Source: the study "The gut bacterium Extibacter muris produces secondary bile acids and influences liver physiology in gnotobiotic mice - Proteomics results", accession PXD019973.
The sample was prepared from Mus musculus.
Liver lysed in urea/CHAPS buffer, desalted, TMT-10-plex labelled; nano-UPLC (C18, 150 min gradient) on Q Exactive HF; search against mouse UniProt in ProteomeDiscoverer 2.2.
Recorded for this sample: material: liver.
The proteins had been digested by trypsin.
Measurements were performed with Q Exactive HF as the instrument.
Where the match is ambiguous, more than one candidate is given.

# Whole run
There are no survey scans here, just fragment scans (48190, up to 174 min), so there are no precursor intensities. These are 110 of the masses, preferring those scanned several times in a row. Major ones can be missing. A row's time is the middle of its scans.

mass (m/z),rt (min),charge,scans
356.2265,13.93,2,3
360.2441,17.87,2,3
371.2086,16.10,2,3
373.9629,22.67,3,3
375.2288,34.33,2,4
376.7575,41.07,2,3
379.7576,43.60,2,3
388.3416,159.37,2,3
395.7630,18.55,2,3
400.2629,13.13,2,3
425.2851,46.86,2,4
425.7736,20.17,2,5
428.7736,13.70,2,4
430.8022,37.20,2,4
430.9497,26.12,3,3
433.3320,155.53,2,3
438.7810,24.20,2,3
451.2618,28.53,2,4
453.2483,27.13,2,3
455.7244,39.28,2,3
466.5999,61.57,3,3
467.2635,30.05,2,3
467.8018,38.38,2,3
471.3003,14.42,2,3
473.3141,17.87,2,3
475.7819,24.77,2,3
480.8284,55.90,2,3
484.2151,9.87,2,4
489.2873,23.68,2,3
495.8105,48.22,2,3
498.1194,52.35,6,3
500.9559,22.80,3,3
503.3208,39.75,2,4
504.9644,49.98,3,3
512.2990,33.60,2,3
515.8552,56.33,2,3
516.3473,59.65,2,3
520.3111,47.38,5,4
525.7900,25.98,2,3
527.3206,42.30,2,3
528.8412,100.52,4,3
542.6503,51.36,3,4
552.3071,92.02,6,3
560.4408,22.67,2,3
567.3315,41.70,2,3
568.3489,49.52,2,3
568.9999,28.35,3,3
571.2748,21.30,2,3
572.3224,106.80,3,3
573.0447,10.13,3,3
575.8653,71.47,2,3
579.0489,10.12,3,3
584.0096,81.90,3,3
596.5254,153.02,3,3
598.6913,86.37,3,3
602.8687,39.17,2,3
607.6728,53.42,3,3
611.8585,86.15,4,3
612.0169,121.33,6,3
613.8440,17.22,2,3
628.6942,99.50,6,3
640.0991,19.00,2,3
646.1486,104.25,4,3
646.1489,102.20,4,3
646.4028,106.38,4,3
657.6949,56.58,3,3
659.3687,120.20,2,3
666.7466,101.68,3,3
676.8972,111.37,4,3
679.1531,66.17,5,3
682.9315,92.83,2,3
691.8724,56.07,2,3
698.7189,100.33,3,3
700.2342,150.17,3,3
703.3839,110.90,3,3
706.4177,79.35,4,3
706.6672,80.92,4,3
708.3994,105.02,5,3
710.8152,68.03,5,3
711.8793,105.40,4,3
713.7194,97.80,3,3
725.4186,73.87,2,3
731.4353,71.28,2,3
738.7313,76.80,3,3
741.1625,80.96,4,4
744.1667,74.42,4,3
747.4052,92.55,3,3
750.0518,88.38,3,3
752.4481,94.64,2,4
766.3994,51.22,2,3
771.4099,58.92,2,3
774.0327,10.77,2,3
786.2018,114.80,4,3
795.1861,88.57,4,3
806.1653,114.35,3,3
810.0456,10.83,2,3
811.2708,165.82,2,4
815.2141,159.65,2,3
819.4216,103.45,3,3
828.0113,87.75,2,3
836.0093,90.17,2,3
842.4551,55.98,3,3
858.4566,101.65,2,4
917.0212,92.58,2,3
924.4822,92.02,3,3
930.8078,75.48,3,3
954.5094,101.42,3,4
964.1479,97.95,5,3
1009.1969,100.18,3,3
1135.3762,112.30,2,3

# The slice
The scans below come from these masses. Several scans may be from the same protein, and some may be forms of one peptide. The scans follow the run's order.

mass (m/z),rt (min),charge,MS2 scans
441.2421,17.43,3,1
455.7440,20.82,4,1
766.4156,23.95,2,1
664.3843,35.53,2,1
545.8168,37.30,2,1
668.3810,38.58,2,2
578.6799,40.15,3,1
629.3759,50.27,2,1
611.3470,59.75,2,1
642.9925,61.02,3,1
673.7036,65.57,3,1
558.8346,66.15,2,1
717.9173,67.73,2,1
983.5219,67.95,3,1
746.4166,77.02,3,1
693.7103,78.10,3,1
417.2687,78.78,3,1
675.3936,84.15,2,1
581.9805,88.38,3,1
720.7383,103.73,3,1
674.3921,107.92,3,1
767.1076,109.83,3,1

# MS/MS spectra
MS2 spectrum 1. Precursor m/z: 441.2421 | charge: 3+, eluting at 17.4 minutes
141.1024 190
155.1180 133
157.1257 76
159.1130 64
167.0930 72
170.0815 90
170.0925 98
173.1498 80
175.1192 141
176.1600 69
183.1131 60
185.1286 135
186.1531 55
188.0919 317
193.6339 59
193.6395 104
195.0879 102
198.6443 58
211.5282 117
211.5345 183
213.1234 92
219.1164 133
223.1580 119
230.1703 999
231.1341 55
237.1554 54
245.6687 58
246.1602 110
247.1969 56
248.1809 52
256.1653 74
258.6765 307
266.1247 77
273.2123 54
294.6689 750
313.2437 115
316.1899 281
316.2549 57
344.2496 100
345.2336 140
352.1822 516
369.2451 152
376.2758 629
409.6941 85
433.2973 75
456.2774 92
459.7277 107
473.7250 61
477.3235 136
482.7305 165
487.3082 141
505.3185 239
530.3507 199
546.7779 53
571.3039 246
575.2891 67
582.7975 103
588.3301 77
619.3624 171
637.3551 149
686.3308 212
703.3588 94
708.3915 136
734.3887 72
Candidate: [+229.1629]-RSDDNEK[+229.1629] - 0.99
Fragment assignments: 376.2758 (y1), 505.3185 (y2), 619.3624 (y3), 734.3887 (y4), 193.6395 (b1++), 237.1554 (b2++), 588.3301 (b3), 294.6689 (b3++), 703.3588 (b4), 352.1822 (b4++), 473.7250 (b6++), 487.3082 (y2-H2O), 456.2774 (b2-NH3), 571.3039 (b3-NH3), 686.3308 (b4-NH3), 230.1703 (intact tag)

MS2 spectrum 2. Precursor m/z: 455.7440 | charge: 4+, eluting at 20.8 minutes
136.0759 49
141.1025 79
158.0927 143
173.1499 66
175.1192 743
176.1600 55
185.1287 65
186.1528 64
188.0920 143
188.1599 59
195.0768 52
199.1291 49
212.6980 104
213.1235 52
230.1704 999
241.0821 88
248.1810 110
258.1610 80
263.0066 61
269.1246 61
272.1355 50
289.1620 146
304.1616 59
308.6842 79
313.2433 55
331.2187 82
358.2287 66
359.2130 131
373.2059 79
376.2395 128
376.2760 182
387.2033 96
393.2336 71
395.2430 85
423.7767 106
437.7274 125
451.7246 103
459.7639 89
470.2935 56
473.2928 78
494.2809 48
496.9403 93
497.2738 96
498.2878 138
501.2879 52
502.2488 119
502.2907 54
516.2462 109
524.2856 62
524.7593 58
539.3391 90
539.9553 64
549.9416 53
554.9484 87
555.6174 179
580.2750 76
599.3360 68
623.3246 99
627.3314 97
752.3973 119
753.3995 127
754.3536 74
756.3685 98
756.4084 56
Candidate: [+229.1629]-EREEEEQK[+229.1629]ER - 0.99
Fragment assignments: 175.1192 (y1), 304.1616 (y2), 395.2430 (y4++), 459.7639 (y5++), 524.2856 (y6++), 359.2130 (b1), 258.1610 (b2++), 387.2033 (b4++), 451.7246 (b5++), 516.2462 (b6++), 580.2750 (b7++), 158.0927 (y1-NH3), 498.2878 (b2-NH3), 627.3314 (b3-NH3), 756.3685 (b4-NH3), 230.1704 (intact tag)

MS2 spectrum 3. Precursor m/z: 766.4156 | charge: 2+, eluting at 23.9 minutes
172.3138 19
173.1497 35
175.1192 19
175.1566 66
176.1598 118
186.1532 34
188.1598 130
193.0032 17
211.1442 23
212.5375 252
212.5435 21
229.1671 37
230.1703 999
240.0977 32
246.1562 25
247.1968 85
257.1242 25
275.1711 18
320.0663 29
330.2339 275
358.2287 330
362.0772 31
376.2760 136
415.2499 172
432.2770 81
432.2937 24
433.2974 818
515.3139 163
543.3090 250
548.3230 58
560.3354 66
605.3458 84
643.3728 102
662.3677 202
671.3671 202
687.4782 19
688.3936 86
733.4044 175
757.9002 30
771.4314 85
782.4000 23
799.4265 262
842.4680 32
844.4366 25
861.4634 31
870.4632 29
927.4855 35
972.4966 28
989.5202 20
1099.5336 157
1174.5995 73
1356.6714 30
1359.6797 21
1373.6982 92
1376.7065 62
Candidate: [+229.1629]-QGQQQAGGDGK[+229.1629] - 0.99
Fragment assignments: 376.2760 (y1), 433.2974 (y2), 548.3230 (y3), 605.3458 (y4), 662.3677 (y5), 733.4044 (y6), 861.4634 (y7), 989.5202 (y8), 1174.5995 (y10), 358.2287 (b1), 415.2499 (b2), 543.3090 (b3), 671.3671 (b4), 799.4265 (b5), 870.4632 (b6), 927.4855 (b7), 1099.5336 (b9), 844.4366 (y7-NH3), 972.4966 (y8-NH3), 782.4000 (b5-NH3), 330.2339 (a1), 515.3139 (a3), 643.3728 (a4), 771.4314 (a5), 842.4680 (a6), 757.9002 (p-NH3++), 257.1242 (internal-QQ), 230.1703 (intact tag)

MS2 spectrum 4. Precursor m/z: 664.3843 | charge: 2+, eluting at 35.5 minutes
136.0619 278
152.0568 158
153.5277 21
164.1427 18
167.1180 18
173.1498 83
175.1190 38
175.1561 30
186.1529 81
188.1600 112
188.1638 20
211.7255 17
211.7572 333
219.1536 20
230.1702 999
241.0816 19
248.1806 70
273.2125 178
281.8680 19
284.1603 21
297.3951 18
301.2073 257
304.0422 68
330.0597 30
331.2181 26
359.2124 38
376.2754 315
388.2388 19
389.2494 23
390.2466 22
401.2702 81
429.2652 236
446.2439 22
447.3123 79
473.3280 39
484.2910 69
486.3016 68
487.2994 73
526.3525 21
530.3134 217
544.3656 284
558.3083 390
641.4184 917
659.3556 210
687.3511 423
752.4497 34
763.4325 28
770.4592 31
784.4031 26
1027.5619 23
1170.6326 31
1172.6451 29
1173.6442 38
Candidate: [+229.1629]-AQEEPPAK[+229.1629] - 0.99
Fragment assignments: 376.2754 (y1), 447.3123 (y2), 544.3656 (y3), 641.4184 (y4), 770.4592 (y5), 1027.5619 (y7), 301.2073 (b1), 429.2652 (b2), 558.3083 (b3), 687.3511 (b4), 784.4031 (b5), 526.3525 (y3-H2O), 752.4497 (y5-H2O), 273.2125 (a1), 401.2702 (a2), 530.3134 (a3), 659.3556 (a4), 230.1702 (intact tag)

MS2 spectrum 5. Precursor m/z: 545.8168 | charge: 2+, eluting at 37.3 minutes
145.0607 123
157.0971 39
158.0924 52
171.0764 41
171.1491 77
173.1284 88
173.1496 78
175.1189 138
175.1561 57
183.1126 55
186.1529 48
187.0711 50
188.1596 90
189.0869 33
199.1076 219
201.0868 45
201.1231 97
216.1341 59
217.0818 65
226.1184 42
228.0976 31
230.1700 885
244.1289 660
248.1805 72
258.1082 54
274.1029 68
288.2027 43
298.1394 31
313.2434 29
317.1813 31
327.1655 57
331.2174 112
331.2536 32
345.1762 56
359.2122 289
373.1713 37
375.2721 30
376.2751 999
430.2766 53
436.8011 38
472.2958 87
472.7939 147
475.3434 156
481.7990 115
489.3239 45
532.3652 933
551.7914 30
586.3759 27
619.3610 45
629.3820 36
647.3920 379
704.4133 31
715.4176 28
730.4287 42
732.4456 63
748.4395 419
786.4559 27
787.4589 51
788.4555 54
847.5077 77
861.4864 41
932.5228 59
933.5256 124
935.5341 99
Candidate: SGVVTDGVK[+229.1629] - 0.99
Fragment assignments: 376.2751 (y1), 475.3434 (y2), 532.3652 (y3), 647.3920 (y4), 748.4395 (y5), 847.5077 (y6), 145.0607 (b2), 244.1289 (b3), 629.3820 (y4-H2O), 730.4287 (y5-H2O), 226.1184 (b3-H2O), 216.1341 (a3), 157.0971 (internal-GV), 173.1284 (internal-VT-CO), 183.1126 (internal-VT-H2O), 189.0869 (internal-TD-CO), 201.1231 (internal-VT), 217.0818 (internal-TD), 274.1029 (internal-TDG), 373.1713 (internal-VTDG), 230.1700 (intact tag)

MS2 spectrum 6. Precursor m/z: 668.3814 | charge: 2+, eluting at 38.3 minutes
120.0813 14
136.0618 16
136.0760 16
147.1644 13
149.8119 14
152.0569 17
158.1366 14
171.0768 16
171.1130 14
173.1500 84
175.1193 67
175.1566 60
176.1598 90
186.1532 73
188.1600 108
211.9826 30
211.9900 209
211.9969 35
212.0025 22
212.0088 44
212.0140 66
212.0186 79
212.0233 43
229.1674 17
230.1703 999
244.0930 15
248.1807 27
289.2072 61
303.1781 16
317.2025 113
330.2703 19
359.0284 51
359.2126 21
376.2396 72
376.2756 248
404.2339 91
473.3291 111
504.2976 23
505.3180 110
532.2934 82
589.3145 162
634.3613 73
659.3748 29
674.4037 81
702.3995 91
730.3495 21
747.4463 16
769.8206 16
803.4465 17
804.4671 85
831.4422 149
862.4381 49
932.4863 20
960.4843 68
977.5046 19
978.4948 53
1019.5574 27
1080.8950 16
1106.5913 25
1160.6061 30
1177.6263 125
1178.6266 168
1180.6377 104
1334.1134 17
Candidate: [+229.1629]-SSQGLEEK[+229.1629] - 0.99
Fragment assignments: 376.2756 (y1), 505.3180 (y2), 634.3613 (y3), 747.4463 (y4), 804.4671 (y5), 1019.5574 (y7), 317.2025 (b1), 404.2339 (b2), 532.2934 (b3), 589.3145 (b4), 702.3995 (b5), 831.4422 (b6), 960.4843 (b7), 289.2072 (a1), 376.2396 (a2), 504.2976 (a3), 674.4037 (a5), 803.4465 (a6), 932.4863 (a7), 659.3748 (p-H2O++), 230.1703 (intact tag)

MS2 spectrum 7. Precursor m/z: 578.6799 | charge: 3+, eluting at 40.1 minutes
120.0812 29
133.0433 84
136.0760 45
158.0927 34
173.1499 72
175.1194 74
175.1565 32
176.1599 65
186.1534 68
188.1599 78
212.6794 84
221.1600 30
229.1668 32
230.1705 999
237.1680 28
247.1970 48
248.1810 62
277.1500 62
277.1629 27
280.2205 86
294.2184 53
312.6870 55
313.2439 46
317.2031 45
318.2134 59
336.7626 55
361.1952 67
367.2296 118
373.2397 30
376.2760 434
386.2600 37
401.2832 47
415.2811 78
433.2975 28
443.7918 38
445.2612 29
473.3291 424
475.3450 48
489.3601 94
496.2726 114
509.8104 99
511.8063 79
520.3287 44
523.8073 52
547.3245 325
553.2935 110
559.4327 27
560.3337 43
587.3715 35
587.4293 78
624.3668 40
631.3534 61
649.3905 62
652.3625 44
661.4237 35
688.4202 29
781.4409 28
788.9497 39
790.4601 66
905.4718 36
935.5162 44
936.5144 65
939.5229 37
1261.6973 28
Candidate: [+229.1629]-K[+229.1629]LEGC[+57.0215]TNPK[+229.1629] - 0.99
Fragment assignments: 376.2760 (y1), 473.3291 (y2), 237.1680 (y2++), 587.3715 (y3), 688.4202 (y4), 905.4718 (y6), 587.4293 (b1), 294.2184 (b1++), 415.2811 (b3++), 443.7918 (b4++), 523.8073 (b5++), 1261.6973 (b7), 631.3534 (b7++), 559.4327 (a1), 133.0433 (immonium C(cam)), 230.1705 (intact tag)

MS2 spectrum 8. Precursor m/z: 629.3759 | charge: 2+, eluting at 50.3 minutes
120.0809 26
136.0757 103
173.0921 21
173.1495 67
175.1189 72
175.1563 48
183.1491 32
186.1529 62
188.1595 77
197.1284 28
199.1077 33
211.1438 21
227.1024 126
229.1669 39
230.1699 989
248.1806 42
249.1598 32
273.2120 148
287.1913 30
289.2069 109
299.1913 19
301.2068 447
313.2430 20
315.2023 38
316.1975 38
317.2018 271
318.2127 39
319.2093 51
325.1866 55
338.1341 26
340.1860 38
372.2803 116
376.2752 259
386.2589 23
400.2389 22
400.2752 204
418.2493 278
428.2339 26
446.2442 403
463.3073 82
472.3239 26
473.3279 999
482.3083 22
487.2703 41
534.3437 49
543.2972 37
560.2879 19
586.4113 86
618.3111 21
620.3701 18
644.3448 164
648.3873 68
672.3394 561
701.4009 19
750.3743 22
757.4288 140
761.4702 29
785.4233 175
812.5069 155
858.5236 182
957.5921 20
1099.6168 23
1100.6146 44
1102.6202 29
Candidate: [+229.1629]-SEPEIPK[+229.1629] - 0.99
Fragment assignments: 376.2752 (y1), 473.3279 (y2), 586.4113 (y3), 812.5069 (y5), 317.2018 (b1), 446.2442 (b2), 543.2972 (b3), 672.3394 (b4), 785.4233 (b5), 428.2339 (b2-H2O), 289.2069 (a1), 418.2493 (a2), 644.3448 (a4), 757.4288 (a5), 620.3701 (p-H2O++), 183.1491 (internal-IP-CO), 199.1077 (internal-EP-CO), 211.1438 (internal-IP), 227.1024 (internal-EP), 340.1860 (internal-PEI), 230.1699 (intact tag)

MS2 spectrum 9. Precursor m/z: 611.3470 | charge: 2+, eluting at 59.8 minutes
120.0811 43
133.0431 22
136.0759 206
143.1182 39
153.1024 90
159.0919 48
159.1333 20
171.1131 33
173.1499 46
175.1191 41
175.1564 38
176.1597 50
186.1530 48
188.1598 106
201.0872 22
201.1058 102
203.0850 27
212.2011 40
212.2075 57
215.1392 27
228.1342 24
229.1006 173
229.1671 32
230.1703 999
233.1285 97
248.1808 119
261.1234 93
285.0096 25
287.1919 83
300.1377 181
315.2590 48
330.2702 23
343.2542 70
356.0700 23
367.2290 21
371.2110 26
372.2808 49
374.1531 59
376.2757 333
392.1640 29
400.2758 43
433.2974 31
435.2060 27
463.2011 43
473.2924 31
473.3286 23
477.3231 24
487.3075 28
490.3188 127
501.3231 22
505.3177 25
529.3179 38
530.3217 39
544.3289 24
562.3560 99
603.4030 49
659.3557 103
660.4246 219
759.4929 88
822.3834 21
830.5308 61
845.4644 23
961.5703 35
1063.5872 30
Candidate: YPMAVGLNK[+229.1629] - 0.99
Fragment assignments: 376.2757 (y1), 490.3188 (y2), 603.4030 (y3), 660.4246 (y4), 759.4929 (y5), 830.5308 (y6), 961.5703 (y7), 261.1234 (b2), 392.1640 (b3), 463.2011 (b4), 473.2924 (y2-NH3), 374.1531 (b3-H2O), 233.1285 (a2), 435.2060 (a4), 228.1342 (internal-AVG), 300.1377 (internal-PMA), 136.0759 (immonium Y), 230.1703 (intact tag)

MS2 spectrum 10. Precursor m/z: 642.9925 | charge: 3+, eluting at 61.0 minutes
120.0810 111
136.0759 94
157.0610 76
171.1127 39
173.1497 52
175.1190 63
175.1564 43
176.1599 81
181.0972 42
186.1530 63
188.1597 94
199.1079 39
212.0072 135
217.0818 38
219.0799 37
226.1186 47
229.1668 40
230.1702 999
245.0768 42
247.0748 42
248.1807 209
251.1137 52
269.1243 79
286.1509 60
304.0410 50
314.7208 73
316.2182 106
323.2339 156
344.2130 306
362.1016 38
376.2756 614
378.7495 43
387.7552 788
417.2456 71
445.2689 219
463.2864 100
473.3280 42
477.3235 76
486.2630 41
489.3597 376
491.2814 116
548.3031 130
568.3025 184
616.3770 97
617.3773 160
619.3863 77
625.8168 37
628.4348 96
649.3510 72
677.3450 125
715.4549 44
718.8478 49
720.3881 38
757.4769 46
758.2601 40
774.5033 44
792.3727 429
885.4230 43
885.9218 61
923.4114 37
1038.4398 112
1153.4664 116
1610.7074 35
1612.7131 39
Candidate: [+229.1629]-NFGEDMDDERLK[+229.1629] - 0.99
Fragment assignments: 376.2756 (y1), 489.3597 (y2), 323.2339 (y3++), 774.5033 (y4), 387.7552 (y4++), 445.2689 (y5++), 568.3025 (y7++), 625.8168 (y8++), 718.8478 (y10++), 344.2130 (b1), 491.2814 (b2), 548.3031 (b3), 677.3450 (b4), 792.3727 (b5), 923.4114 (b6), 1038.4398 (b7), 1153.4664 (b8), 628.4348 (y3-NH3), 314.7208 (y3-NH3++), 757.4769 (y4-NH3), 378.7495 (y4-H2O++), 316.2182 (a1), 463.2864 (a2), 649.3510 (a4), 217.0818 (internal-ED-CO), 219.0799 (internal-DM-CO), 245.0768 (internal-ED), 247.0748 (internal-DM), 286.1509 (internal-ER), 362.1016 (internal-DMD), 120.0810 (immonium F), 230.1702 (intact tag)

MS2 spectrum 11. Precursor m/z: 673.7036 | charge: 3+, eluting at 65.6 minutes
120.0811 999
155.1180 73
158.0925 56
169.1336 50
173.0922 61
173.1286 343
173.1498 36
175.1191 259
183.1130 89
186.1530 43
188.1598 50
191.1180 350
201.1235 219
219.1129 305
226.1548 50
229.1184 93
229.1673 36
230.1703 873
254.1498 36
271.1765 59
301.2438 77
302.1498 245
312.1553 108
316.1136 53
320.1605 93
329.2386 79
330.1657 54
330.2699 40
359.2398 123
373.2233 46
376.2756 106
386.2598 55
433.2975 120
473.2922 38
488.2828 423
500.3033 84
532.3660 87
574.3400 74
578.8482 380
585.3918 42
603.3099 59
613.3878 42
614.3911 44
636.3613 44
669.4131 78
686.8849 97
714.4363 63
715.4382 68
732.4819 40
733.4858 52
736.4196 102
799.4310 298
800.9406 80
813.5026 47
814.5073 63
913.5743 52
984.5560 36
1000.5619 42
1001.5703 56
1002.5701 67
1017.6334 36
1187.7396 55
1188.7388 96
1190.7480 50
Candidate: FATVEVTDK[+229.1629]PVDEALR - 0.99
Fragment assignments: 175.1191 (y1), 359.2398 (y3), 488.2828 (y4), 603.3099 (y5), 799.4310 (y7), 578.8482 (y8++), 636.3613 (y9++), 686.8849 (y10++), 736.4196 (y11++), 800.9406 (y12++), 219.1129 (b2), 320.1605 (b3), 158.0925 (y1-NH3), 271.1765 (y2-NH3), 302.1498 (b3-H2O), 191.1180 (a2), 173.0922 (internal-AT), 173.1286 (internal-TV-CO), 183.1130 (internal-TV-H2O), 201.1235 (internal-TV), 229.1184 (internal-VE), 312.1553 (internal-PVD), 316.1136 (internal-DEA), 330.1657 (internal-TVE), 473.2922 (internal-DK[+229.1629]), 574.3400 (internal-TDK[+229.1629]), 669.4131 (internal-DK[+229.1629]PV), 120.0811 (immonium F), 230.1703 (intact tag)

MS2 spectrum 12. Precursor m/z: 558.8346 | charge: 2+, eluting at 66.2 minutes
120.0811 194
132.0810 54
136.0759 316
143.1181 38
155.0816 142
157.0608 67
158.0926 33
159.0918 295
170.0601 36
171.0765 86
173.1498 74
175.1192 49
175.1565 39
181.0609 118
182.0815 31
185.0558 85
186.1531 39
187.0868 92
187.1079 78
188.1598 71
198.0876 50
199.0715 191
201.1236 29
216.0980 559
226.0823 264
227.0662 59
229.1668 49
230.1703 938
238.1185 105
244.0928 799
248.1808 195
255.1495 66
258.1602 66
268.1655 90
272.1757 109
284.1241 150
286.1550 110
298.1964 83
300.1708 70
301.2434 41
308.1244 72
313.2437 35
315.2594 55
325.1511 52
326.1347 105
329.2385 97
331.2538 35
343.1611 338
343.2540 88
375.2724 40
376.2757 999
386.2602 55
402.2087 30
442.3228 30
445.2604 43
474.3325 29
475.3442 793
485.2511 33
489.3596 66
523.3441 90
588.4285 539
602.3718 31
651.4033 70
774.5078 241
Candidate: NEVWLVK[+229.1629] - 0.98
Fragment assignments: 376.2757 (y1), 475.3442 (y2), 588.4285 (y3), 774.5078 (y4), 244.0928 (b2), 343.1611 (b3), 226.0823 (b2-H2O), 227.0662 (b2-NH3), 325.1511 (b3-H2O), 326.1347 (b3-NH3), 216.0980 (a2), 258.1602 (internal-VW-CO), 272.1757 (internal-WL-CO), 286.1550 (internal-VW), 300.1708 (internal-WL), 159.0918 (immonium W), 230.1703 (intact tag)

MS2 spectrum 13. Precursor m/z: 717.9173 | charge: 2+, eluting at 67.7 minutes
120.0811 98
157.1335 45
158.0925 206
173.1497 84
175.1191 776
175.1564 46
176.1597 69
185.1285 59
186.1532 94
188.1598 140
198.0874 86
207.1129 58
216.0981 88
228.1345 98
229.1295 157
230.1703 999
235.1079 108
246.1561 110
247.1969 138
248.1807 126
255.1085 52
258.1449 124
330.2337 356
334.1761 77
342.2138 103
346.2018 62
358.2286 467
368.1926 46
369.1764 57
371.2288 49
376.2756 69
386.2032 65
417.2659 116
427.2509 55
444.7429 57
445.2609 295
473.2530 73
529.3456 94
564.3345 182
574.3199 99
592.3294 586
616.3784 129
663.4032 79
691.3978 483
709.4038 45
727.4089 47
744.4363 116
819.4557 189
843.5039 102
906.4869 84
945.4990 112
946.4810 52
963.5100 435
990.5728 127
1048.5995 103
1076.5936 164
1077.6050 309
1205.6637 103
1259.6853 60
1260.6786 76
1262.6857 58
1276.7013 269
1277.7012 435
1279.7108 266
Candidate: [+229.1629]-QSFVQSGLLAR - 0.99
Fragment assignments: 175.1191 (y1), 246.1561 (y2), 529.3456 (y5), 616.3784 (y6), 744.4363 (y7), 843.5039 (y8), 990.5728 (y9), 1077.6050 (y10), 358.2286 (b1), 445.2609 (b2), 592.3294 (b3), 691.3978 (b4), 819.4557 (b5), 906.4869 (b6), 963.5100 (b7), 1076.5936 (b8), 158.0925 (y1-NH3), 229.1295 (y2-NH3), 342.2138 (y3-NH3), 727.4089 (y7-NH3), 427.2509 (b2-H2O), 574.3199 (b3-H2O), 945.4990 (b7-H2O), 946.4810 (b7-NH3), 330.2337 (a1), 417.2659 (a2), 564.3345 (a3), 663.4032 (a4), 1048.5995 (a8), 709.4038 (p-NH3++), 157.1335 (internal-LA-CO), 185.1285 (internal-LA), 198.0874 (internal-QS-H2O), 207.1129 (internal-SF-CO), 216.0981 (internal-QS), 228.1345 (internal-VQ), 235.1079 (internal-SF), 258.1449 (internal-SGL), 334.1761 (internal-SFV), 371.2288 (internal-SGLL), 386.2032 (internal-QSGL), 120.0811 (immonium F), 230.1703 (intact tag)

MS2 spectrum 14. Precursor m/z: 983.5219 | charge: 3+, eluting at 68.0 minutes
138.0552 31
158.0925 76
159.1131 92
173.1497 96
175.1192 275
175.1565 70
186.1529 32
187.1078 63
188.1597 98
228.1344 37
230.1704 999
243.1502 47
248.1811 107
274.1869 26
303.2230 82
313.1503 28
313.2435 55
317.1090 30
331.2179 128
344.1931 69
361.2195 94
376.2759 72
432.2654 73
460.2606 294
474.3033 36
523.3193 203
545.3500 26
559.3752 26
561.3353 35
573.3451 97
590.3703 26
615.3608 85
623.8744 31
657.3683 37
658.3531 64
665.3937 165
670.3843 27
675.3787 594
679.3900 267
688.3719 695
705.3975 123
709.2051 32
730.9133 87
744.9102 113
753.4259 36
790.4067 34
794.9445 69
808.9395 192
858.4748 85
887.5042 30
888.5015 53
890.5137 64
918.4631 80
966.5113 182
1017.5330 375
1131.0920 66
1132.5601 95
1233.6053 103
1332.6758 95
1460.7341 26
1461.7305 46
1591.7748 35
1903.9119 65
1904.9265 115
Candidate: [+229.1629]-TEIDK[+229.1629]PSQMQVTDVQDNSISVR - 0.99
Fragment assignments: 175.1192 (y1), 274.1869 (y2), 361.2195 (y3), 474.3033 (y4), 561.3353 (y5), 675.3787 (y6), 790.4067 (y7), 918.4631 (y8), 1017.5330 (y9), 1132.5601 (y10), 1233.6053 (y11), 1332.6758 (y12), 1460.7341 (y13), 1591.7748 (y14), 1903.9119 (y17), 1131.0920 (y18++), 331.2179 (b1), 460.2606 (b2), 573.3451 (b3), 688.3719 (b4), 523.3193 (b5++), 615.3608 (b7++), 679.3900 (b8++), 744.9102 (b9++), 808.9395 (b10++), 858.4748 (b11++), 966.5113 (b13++), 158.0925 (y1-NH3), 344.1931 (y3-NH3), 657.3683 (y6-H2O), 658.3531 (y6-NH3), 670.3843 (b8-H2O++), 303.2230 (a1), 432.2654 (a2), 545.3500 (a3), 159.1131 (internal-SV-CO), 187.1078 (internal-SV), 228.1344 (internal-QV), 313.1503 (internal-PSQ), 317.1090 (internal-DNS), 230.1704 (intact tag), 1461.7305 (y13 M+1), 1904.9265 (y17 M+1)

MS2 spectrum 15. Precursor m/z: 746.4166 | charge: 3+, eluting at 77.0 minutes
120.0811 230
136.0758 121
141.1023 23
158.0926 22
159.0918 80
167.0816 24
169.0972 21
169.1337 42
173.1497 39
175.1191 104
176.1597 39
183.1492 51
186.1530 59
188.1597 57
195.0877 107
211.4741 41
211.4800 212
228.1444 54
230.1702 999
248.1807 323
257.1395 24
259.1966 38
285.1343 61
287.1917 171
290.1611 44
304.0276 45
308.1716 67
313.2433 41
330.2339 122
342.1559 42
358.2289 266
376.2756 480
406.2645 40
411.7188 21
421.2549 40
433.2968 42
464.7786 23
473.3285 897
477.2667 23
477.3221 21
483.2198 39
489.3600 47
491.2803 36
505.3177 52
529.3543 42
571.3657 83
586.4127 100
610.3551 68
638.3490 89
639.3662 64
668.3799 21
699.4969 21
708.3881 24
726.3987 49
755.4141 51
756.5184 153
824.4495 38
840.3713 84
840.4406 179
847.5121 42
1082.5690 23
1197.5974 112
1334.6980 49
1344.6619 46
Candidate: [+229.1629]-GAPPSSNIEDFHGLLPK[+229.1629] - 0.99
Fragment assignments: 376.2756 (y1), 473.3285 (y2), 586.4127 (y3), 699.4969 (y4), 756.5184 (y5), 287.1917 (b1), 358.2289 (b2), 639.3662 (b5), 726.3987 (b6), 840.4406 (b7), 1082.5690 (b9), 1197.5974 (b10), 1344.6619 (b11), 708.3881 (b6-H2O), 259.1966 (a1), 330.2339 (a2), 141.1023 (internal-AP-CO), 169.0972 (internal-AP), 195.0877 (internal-HG), 257.1395 (internal-FH-CO), 285.1343 (internal-FH), 308.1716 (internal-HGL), 342.1559 (internal-FHG), 421.2549 (internal-HGLL), 483.2198 (internal-PPSSN), 120.0811 (immonium F), 230.1702 (intact tag)

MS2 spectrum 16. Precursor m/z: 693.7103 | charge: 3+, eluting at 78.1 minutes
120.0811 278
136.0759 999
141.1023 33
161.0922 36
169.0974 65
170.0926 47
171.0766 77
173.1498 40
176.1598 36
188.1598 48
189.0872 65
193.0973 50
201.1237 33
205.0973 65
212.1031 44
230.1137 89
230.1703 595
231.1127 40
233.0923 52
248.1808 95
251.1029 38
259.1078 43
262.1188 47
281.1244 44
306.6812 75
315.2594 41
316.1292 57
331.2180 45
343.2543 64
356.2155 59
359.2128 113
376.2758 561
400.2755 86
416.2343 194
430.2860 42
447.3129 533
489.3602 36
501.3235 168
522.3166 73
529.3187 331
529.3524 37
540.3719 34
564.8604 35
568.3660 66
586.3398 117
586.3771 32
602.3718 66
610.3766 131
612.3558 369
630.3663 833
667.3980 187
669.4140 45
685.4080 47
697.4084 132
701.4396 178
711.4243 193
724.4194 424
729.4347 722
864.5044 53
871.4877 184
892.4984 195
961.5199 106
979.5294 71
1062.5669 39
Candidate: [+229.1629]-EGITVYSTQFGGYAK[+229.1629] - 0.99
Fragment assignments: 376.2758 (y1), 447.3129 (y2), 610.3766 (y3), 667.3980 (y4), 724.4194 (y5), 871.4877 (y6), 359.2128 (b1), 416.2343 (b2), 529.3187 (b3), 630.3663 (b4), 729.4347 (b5), 892.4984 (b6), 979.5294 (b7), 430.2860 (y2-NH3), 612.3558 (b4-H2O), 711.4243 (b5-H2O), 961.5199 (b7-H2O), 1062.5669 (b8-H2O), 331.2180 (a1), 501.3235 (a3), 602.3718 (a4), 701.4396 (a5), 864.5044 (a6), 161.0922 (internal-ST-CO), 171.0766 (internal-ST-H2O), 189.0872 (internal-ST), 201.1237 (internal-TV), 205.0973 (internal-FG), 212.1031 (internal-TQ-H2O), 230.1137 (internal-TQ), 233.0923 (internal-YS-H2O), 251.1029 (internal-YS), 262.1188 (internal-FGG), 120.0811 (immonium F), 136.0759 (immonium Y), 230.1703 (intact tag)

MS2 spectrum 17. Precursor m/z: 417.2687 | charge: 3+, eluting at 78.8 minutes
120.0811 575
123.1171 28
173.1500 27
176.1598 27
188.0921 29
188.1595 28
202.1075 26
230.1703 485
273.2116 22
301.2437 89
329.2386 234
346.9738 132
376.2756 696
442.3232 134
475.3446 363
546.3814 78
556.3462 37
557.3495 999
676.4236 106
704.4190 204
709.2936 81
Candidate: [+229.1629]-VIDFAVK[+229.1629] - 0.99
Fragment assignments: 376.2756 (y1), 475.3446 (y2), 546.3814 (y3), 329.2386 (b1), 442.3232 (b2), 557.3495 (b3), 704.4190 (b4), 676.4236 (y4-NH3), 301.2437 (a1), 120.0811 (immonium F), 230.1703 (intact tag)

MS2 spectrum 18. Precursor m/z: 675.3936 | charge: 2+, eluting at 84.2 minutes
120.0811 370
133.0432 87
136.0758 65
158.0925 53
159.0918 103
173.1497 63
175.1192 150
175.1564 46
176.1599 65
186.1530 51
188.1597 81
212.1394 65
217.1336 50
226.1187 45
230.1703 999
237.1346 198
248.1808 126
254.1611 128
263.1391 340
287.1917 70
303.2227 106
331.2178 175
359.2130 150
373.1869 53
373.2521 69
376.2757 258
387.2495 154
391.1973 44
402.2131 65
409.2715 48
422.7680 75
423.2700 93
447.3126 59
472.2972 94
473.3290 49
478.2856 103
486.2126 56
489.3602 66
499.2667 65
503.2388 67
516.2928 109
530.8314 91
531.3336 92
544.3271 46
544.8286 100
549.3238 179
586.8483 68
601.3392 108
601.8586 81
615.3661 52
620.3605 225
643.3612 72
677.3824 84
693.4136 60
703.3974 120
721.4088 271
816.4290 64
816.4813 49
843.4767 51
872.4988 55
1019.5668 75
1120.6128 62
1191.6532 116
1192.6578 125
Candidate: [+229.1629]-TFAATIPRPF - 0.99
Fragment assignments: 263.1391 (y2), 516.2928 (y4), 872.4988 (y8), 1019.5668 (y9), 331.2178 (b1), 478.2856 (b2), 549.3238 (b3), 620.3605 (b4), 721.4088 (b5), 544.3271 (b8++), 402.2131 (y3-NH3), 499.2667 (y4-NH3), 703.3974 (b5-H2O), 816.4813 (b6-H2O), 303.2227 (a1), 693.4136 (a5), 391.1973 (internal-FAAT), 120.0811 (immonium F), 230.1703 (intact tag)

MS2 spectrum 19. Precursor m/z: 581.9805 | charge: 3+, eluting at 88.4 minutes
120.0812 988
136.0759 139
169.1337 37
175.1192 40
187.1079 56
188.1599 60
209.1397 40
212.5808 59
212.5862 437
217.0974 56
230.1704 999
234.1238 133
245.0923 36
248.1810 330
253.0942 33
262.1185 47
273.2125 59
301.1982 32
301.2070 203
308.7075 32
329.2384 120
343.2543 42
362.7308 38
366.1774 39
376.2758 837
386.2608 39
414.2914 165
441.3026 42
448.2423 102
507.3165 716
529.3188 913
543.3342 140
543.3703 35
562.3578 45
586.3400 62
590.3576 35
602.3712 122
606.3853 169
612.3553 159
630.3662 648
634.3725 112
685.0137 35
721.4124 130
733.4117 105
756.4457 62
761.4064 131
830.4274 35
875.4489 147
Candidate: [+229.1629]-ALDTMNFDVMK[+229.1629] selected as M+1 - 0.99
Fragment assignments: 376.2758 (y1), 507.3165 (y2), 606.3853 (y3), 721.4124 (y4), 301.2070 (b1), 414.2914 (b2), 529.3188 (b3), 630.3662 (b4), 761.4064 (b5), 875.4489 (b6), 612.3553 (b4-H2O), 273.2125 (a1), 602.3712 (a4), 733.4117 (a5), 234.1238 (internal-NF-CO), 262.1185 (internal-NF), 120.0812 (immonium F), 230.1704 (intact tag)

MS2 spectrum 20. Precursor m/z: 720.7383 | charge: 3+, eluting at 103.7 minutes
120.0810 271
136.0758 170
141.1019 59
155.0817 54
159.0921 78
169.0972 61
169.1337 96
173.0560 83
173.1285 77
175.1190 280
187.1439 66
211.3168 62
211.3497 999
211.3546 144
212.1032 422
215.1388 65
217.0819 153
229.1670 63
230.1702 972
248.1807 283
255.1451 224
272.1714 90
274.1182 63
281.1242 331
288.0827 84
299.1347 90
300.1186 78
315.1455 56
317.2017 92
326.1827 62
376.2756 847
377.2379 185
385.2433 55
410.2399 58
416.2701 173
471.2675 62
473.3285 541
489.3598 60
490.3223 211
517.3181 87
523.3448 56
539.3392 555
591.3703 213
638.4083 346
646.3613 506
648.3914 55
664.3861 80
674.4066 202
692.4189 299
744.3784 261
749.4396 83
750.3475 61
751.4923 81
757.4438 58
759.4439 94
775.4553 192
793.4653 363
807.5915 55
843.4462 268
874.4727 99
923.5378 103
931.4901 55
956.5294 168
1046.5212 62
Candidate: [+229.1629]-FLTTTPNSLLVSWQAPR - 0.99
Fragment assignments: 175.1190 (y1), 272.1714 (y2), 471.2675 (y4), 744.3784 (y6), 843.4462 (y7), 956.5294 (y8), 377.2379 (b1), 490.3223 (b2), 591.3703 (b3), 692.4189 (b4), 793.4653 (b5), 255.1451 (y2-NH3), 326.1827 (y3-NH3), 674.4066 (b4-H2O), 775.4553 (b5-H2O), 281.1242 (internal-PNS-H2O), 299.1347 (internal-PNS), 120.0810 (immonium F), 159.0921 (immonium W), 230.1702 (intact tag)

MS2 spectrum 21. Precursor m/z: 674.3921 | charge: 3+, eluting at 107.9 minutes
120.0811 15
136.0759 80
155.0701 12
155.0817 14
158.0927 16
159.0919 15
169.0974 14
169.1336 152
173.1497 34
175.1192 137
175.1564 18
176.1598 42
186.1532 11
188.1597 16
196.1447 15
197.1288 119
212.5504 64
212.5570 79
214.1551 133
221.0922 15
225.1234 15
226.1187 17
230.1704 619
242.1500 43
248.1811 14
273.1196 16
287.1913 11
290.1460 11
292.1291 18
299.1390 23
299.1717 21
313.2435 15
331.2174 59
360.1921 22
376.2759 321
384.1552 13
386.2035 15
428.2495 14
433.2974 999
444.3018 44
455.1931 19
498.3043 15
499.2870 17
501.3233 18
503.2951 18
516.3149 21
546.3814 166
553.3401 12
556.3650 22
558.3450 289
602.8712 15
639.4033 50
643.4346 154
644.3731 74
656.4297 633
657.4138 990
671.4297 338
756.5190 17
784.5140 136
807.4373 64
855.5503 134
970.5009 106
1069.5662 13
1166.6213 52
Candidate: [+229.1629]-TLGGILAPVYYGALIDR - 0.99
Fragment assignments: 175.1192 (y1), 290.1460 (y2), 516.3149 (y4), 644.3731 (y6), 807.4373 (y7), 970.5009 (y8), 1069.5662 (y9), 1166.6213 (y10), 331.2174 (b1), 444.3018 (b2), 501.3233 (b3), 558.3450 (b4), 671.4297 (b5), 784.5140 (b6), 855.5503 (b7), 158.0927 (y1-NH3), 273.1196 (y2-NH3), 386.2035 (y3-NH3), 498.3043 (y4-H2O), 499.2870 (y4-NH3), 643.4346 (a5), 756.5190 (a6), 242.1500 (internal-GAL), 292.1291 (internal-YGA), 360.1921 (internal-PVY), 384.1552 (internal-YYG), 455.1931 (internal-YYGA), 136.0759 (immonium Y), 230.1704 (intact tag)

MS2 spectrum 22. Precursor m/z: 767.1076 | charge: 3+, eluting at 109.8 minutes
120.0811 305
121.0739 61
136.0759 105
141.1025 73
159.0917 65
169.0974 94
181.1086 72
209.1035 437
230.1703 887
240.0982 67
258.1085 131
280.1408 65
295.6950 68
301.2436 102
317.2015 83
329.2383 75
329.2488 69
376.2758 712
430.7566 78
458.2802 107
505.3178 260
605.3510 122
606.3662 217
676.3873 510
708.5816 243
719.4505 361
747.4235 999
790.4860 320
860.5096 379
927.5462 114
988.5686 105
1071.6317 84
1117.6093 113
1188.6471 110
Candidate: [+229.1629]-VEFAALQEALAHALTEK[+229.1629] - 0.99
Fragment assignments: 376.2758 (y1), 505.3178 (y2), 606.3662 (y3), 719.4505 (y4), 790.4860 (y5), 927.5462 (y6), 329.2383 (b1), 458.2802 (b2), 605.3510 (b3), 676.3873 (b4), 747.4235 (b5), 860.5096 (b6), 988.5686 (b7), 1117.6093 (b8), 1188.6471 (b9), 301.2436 (a1), 181.1086 (internal-AH-CO), 209.1035 (internal-AH), 240.0982 (internal-QE-H2O), 258.1085 (internal-QE), 280.1408 (internal-AHA), 120.0811 (immonium F), 230.1703 (intact tag)

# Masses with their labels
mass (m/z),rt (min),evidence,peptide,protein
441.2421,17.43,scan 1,[+229.1629]-RSDDNEK[+229.1629],Ak2
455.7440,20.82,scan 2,[+229.1629]-EREEEEQK[+229.1629]ER,Acin1
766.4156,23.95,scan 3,[+229.1629]-QGQQQAGGDGK[+229.1629],Hnrnpu
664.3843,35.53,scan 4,[+229.1629]-AQEEPPAK[+229.1629],Acin1
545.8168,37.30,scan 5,SGVVTDGVK[+229.1629],Etfb
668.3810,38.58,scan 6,[+229.1629]-SSQGLEEK[+229.1629],a variant or close relative of Acin1
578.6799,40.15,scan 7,[+229.1629]-K[+229.1629]LEGC[+57.0215]TNPK[+229.1629],Shtn1
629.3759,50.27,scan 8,[+229.1629]-SEPEIPK[+229.1629],Ak2
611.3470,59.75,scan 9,YPMAVGLNK[+229.1629],Rpl36
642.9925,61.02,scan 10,[+229.1629]-NFGEDMDDERLK[+229.1629],Pabpc1
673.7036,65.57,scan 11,FATVEVTDK[+229.1629]PVDEALR,Hebp1
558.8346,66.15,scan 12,NEVWLVK[+229.1629],Hebp1
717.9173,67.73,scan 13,[+229.1629]-QSFVQSGLLAR,Ttc36
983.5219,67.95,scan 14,[+229.1629]-TEIDK[+229.1629]PSQMQVTDVQDNSISVR,Fn1
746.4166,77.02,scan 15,[+229.1629]-GAPPSSNIEDFHGLLPK[+229.1629],Matr3
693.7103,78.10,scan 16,[+229.1629]-EGITVYSTQFGGYAK[+229.1629],Hebp1
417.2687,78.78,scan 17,[+229.1629]-VIDFAVK[+229.1629],Etfb
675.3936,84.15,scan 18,[+229.1629]-TFAATIPRPF,Pah
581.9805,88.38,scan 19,[+229.1629]-ALDTMNFDVMK[+229.1629] selected as M+1,a variant or close relative of Pabpc1
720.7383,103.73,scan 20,[+229.1629]-FLTTTPNSLLVSWQAPR,Fn1
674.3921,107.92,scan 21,[+229.1629]-TLGGILAPVYYGALIDR,Slco1b2
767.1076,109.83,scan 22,[+229.1629]-VEFAALQEALAHALTEK[+229.1629],Numa1

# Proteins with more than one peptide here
- Scans 1 and 8: 2 peptides of Adenylate kinase 2, mitochondrial (Ak2, Q9WTP6). These scans cover residues 8-14 and 175-181 of its 239 residues.
- Scans 2, 4 and 6: 3 peptides of Apoptotic chromatin condensation inducer in the nucleus (Acin1, Q9JIX8) or of its close relatives.
- Scans 5 and 17: 2 peptides of Electron transfer flavoprotein subunit beta (Etfb, Q9DCW4). These scans cover residues 13-19 and 27-35 of its 255 residues.
- Scans 10 and 19: 2 peptides of Polyadenylate-binding protein 1 (Pabpc1, P29341) or of its close relatives.
- Scans 11, 12 and 16: 3 peptides of Heme-binding protein 1 (Hebp1, Q9R257). These scans cover residues 41-56, 126-140 and 183-189 of its 190 residues.
- Scans 14 and 20: 2 peptides of Fibronectin (Fn1, P11276). These scans cover residues 1630-1651 and 2001-2017 of its 2477 residues.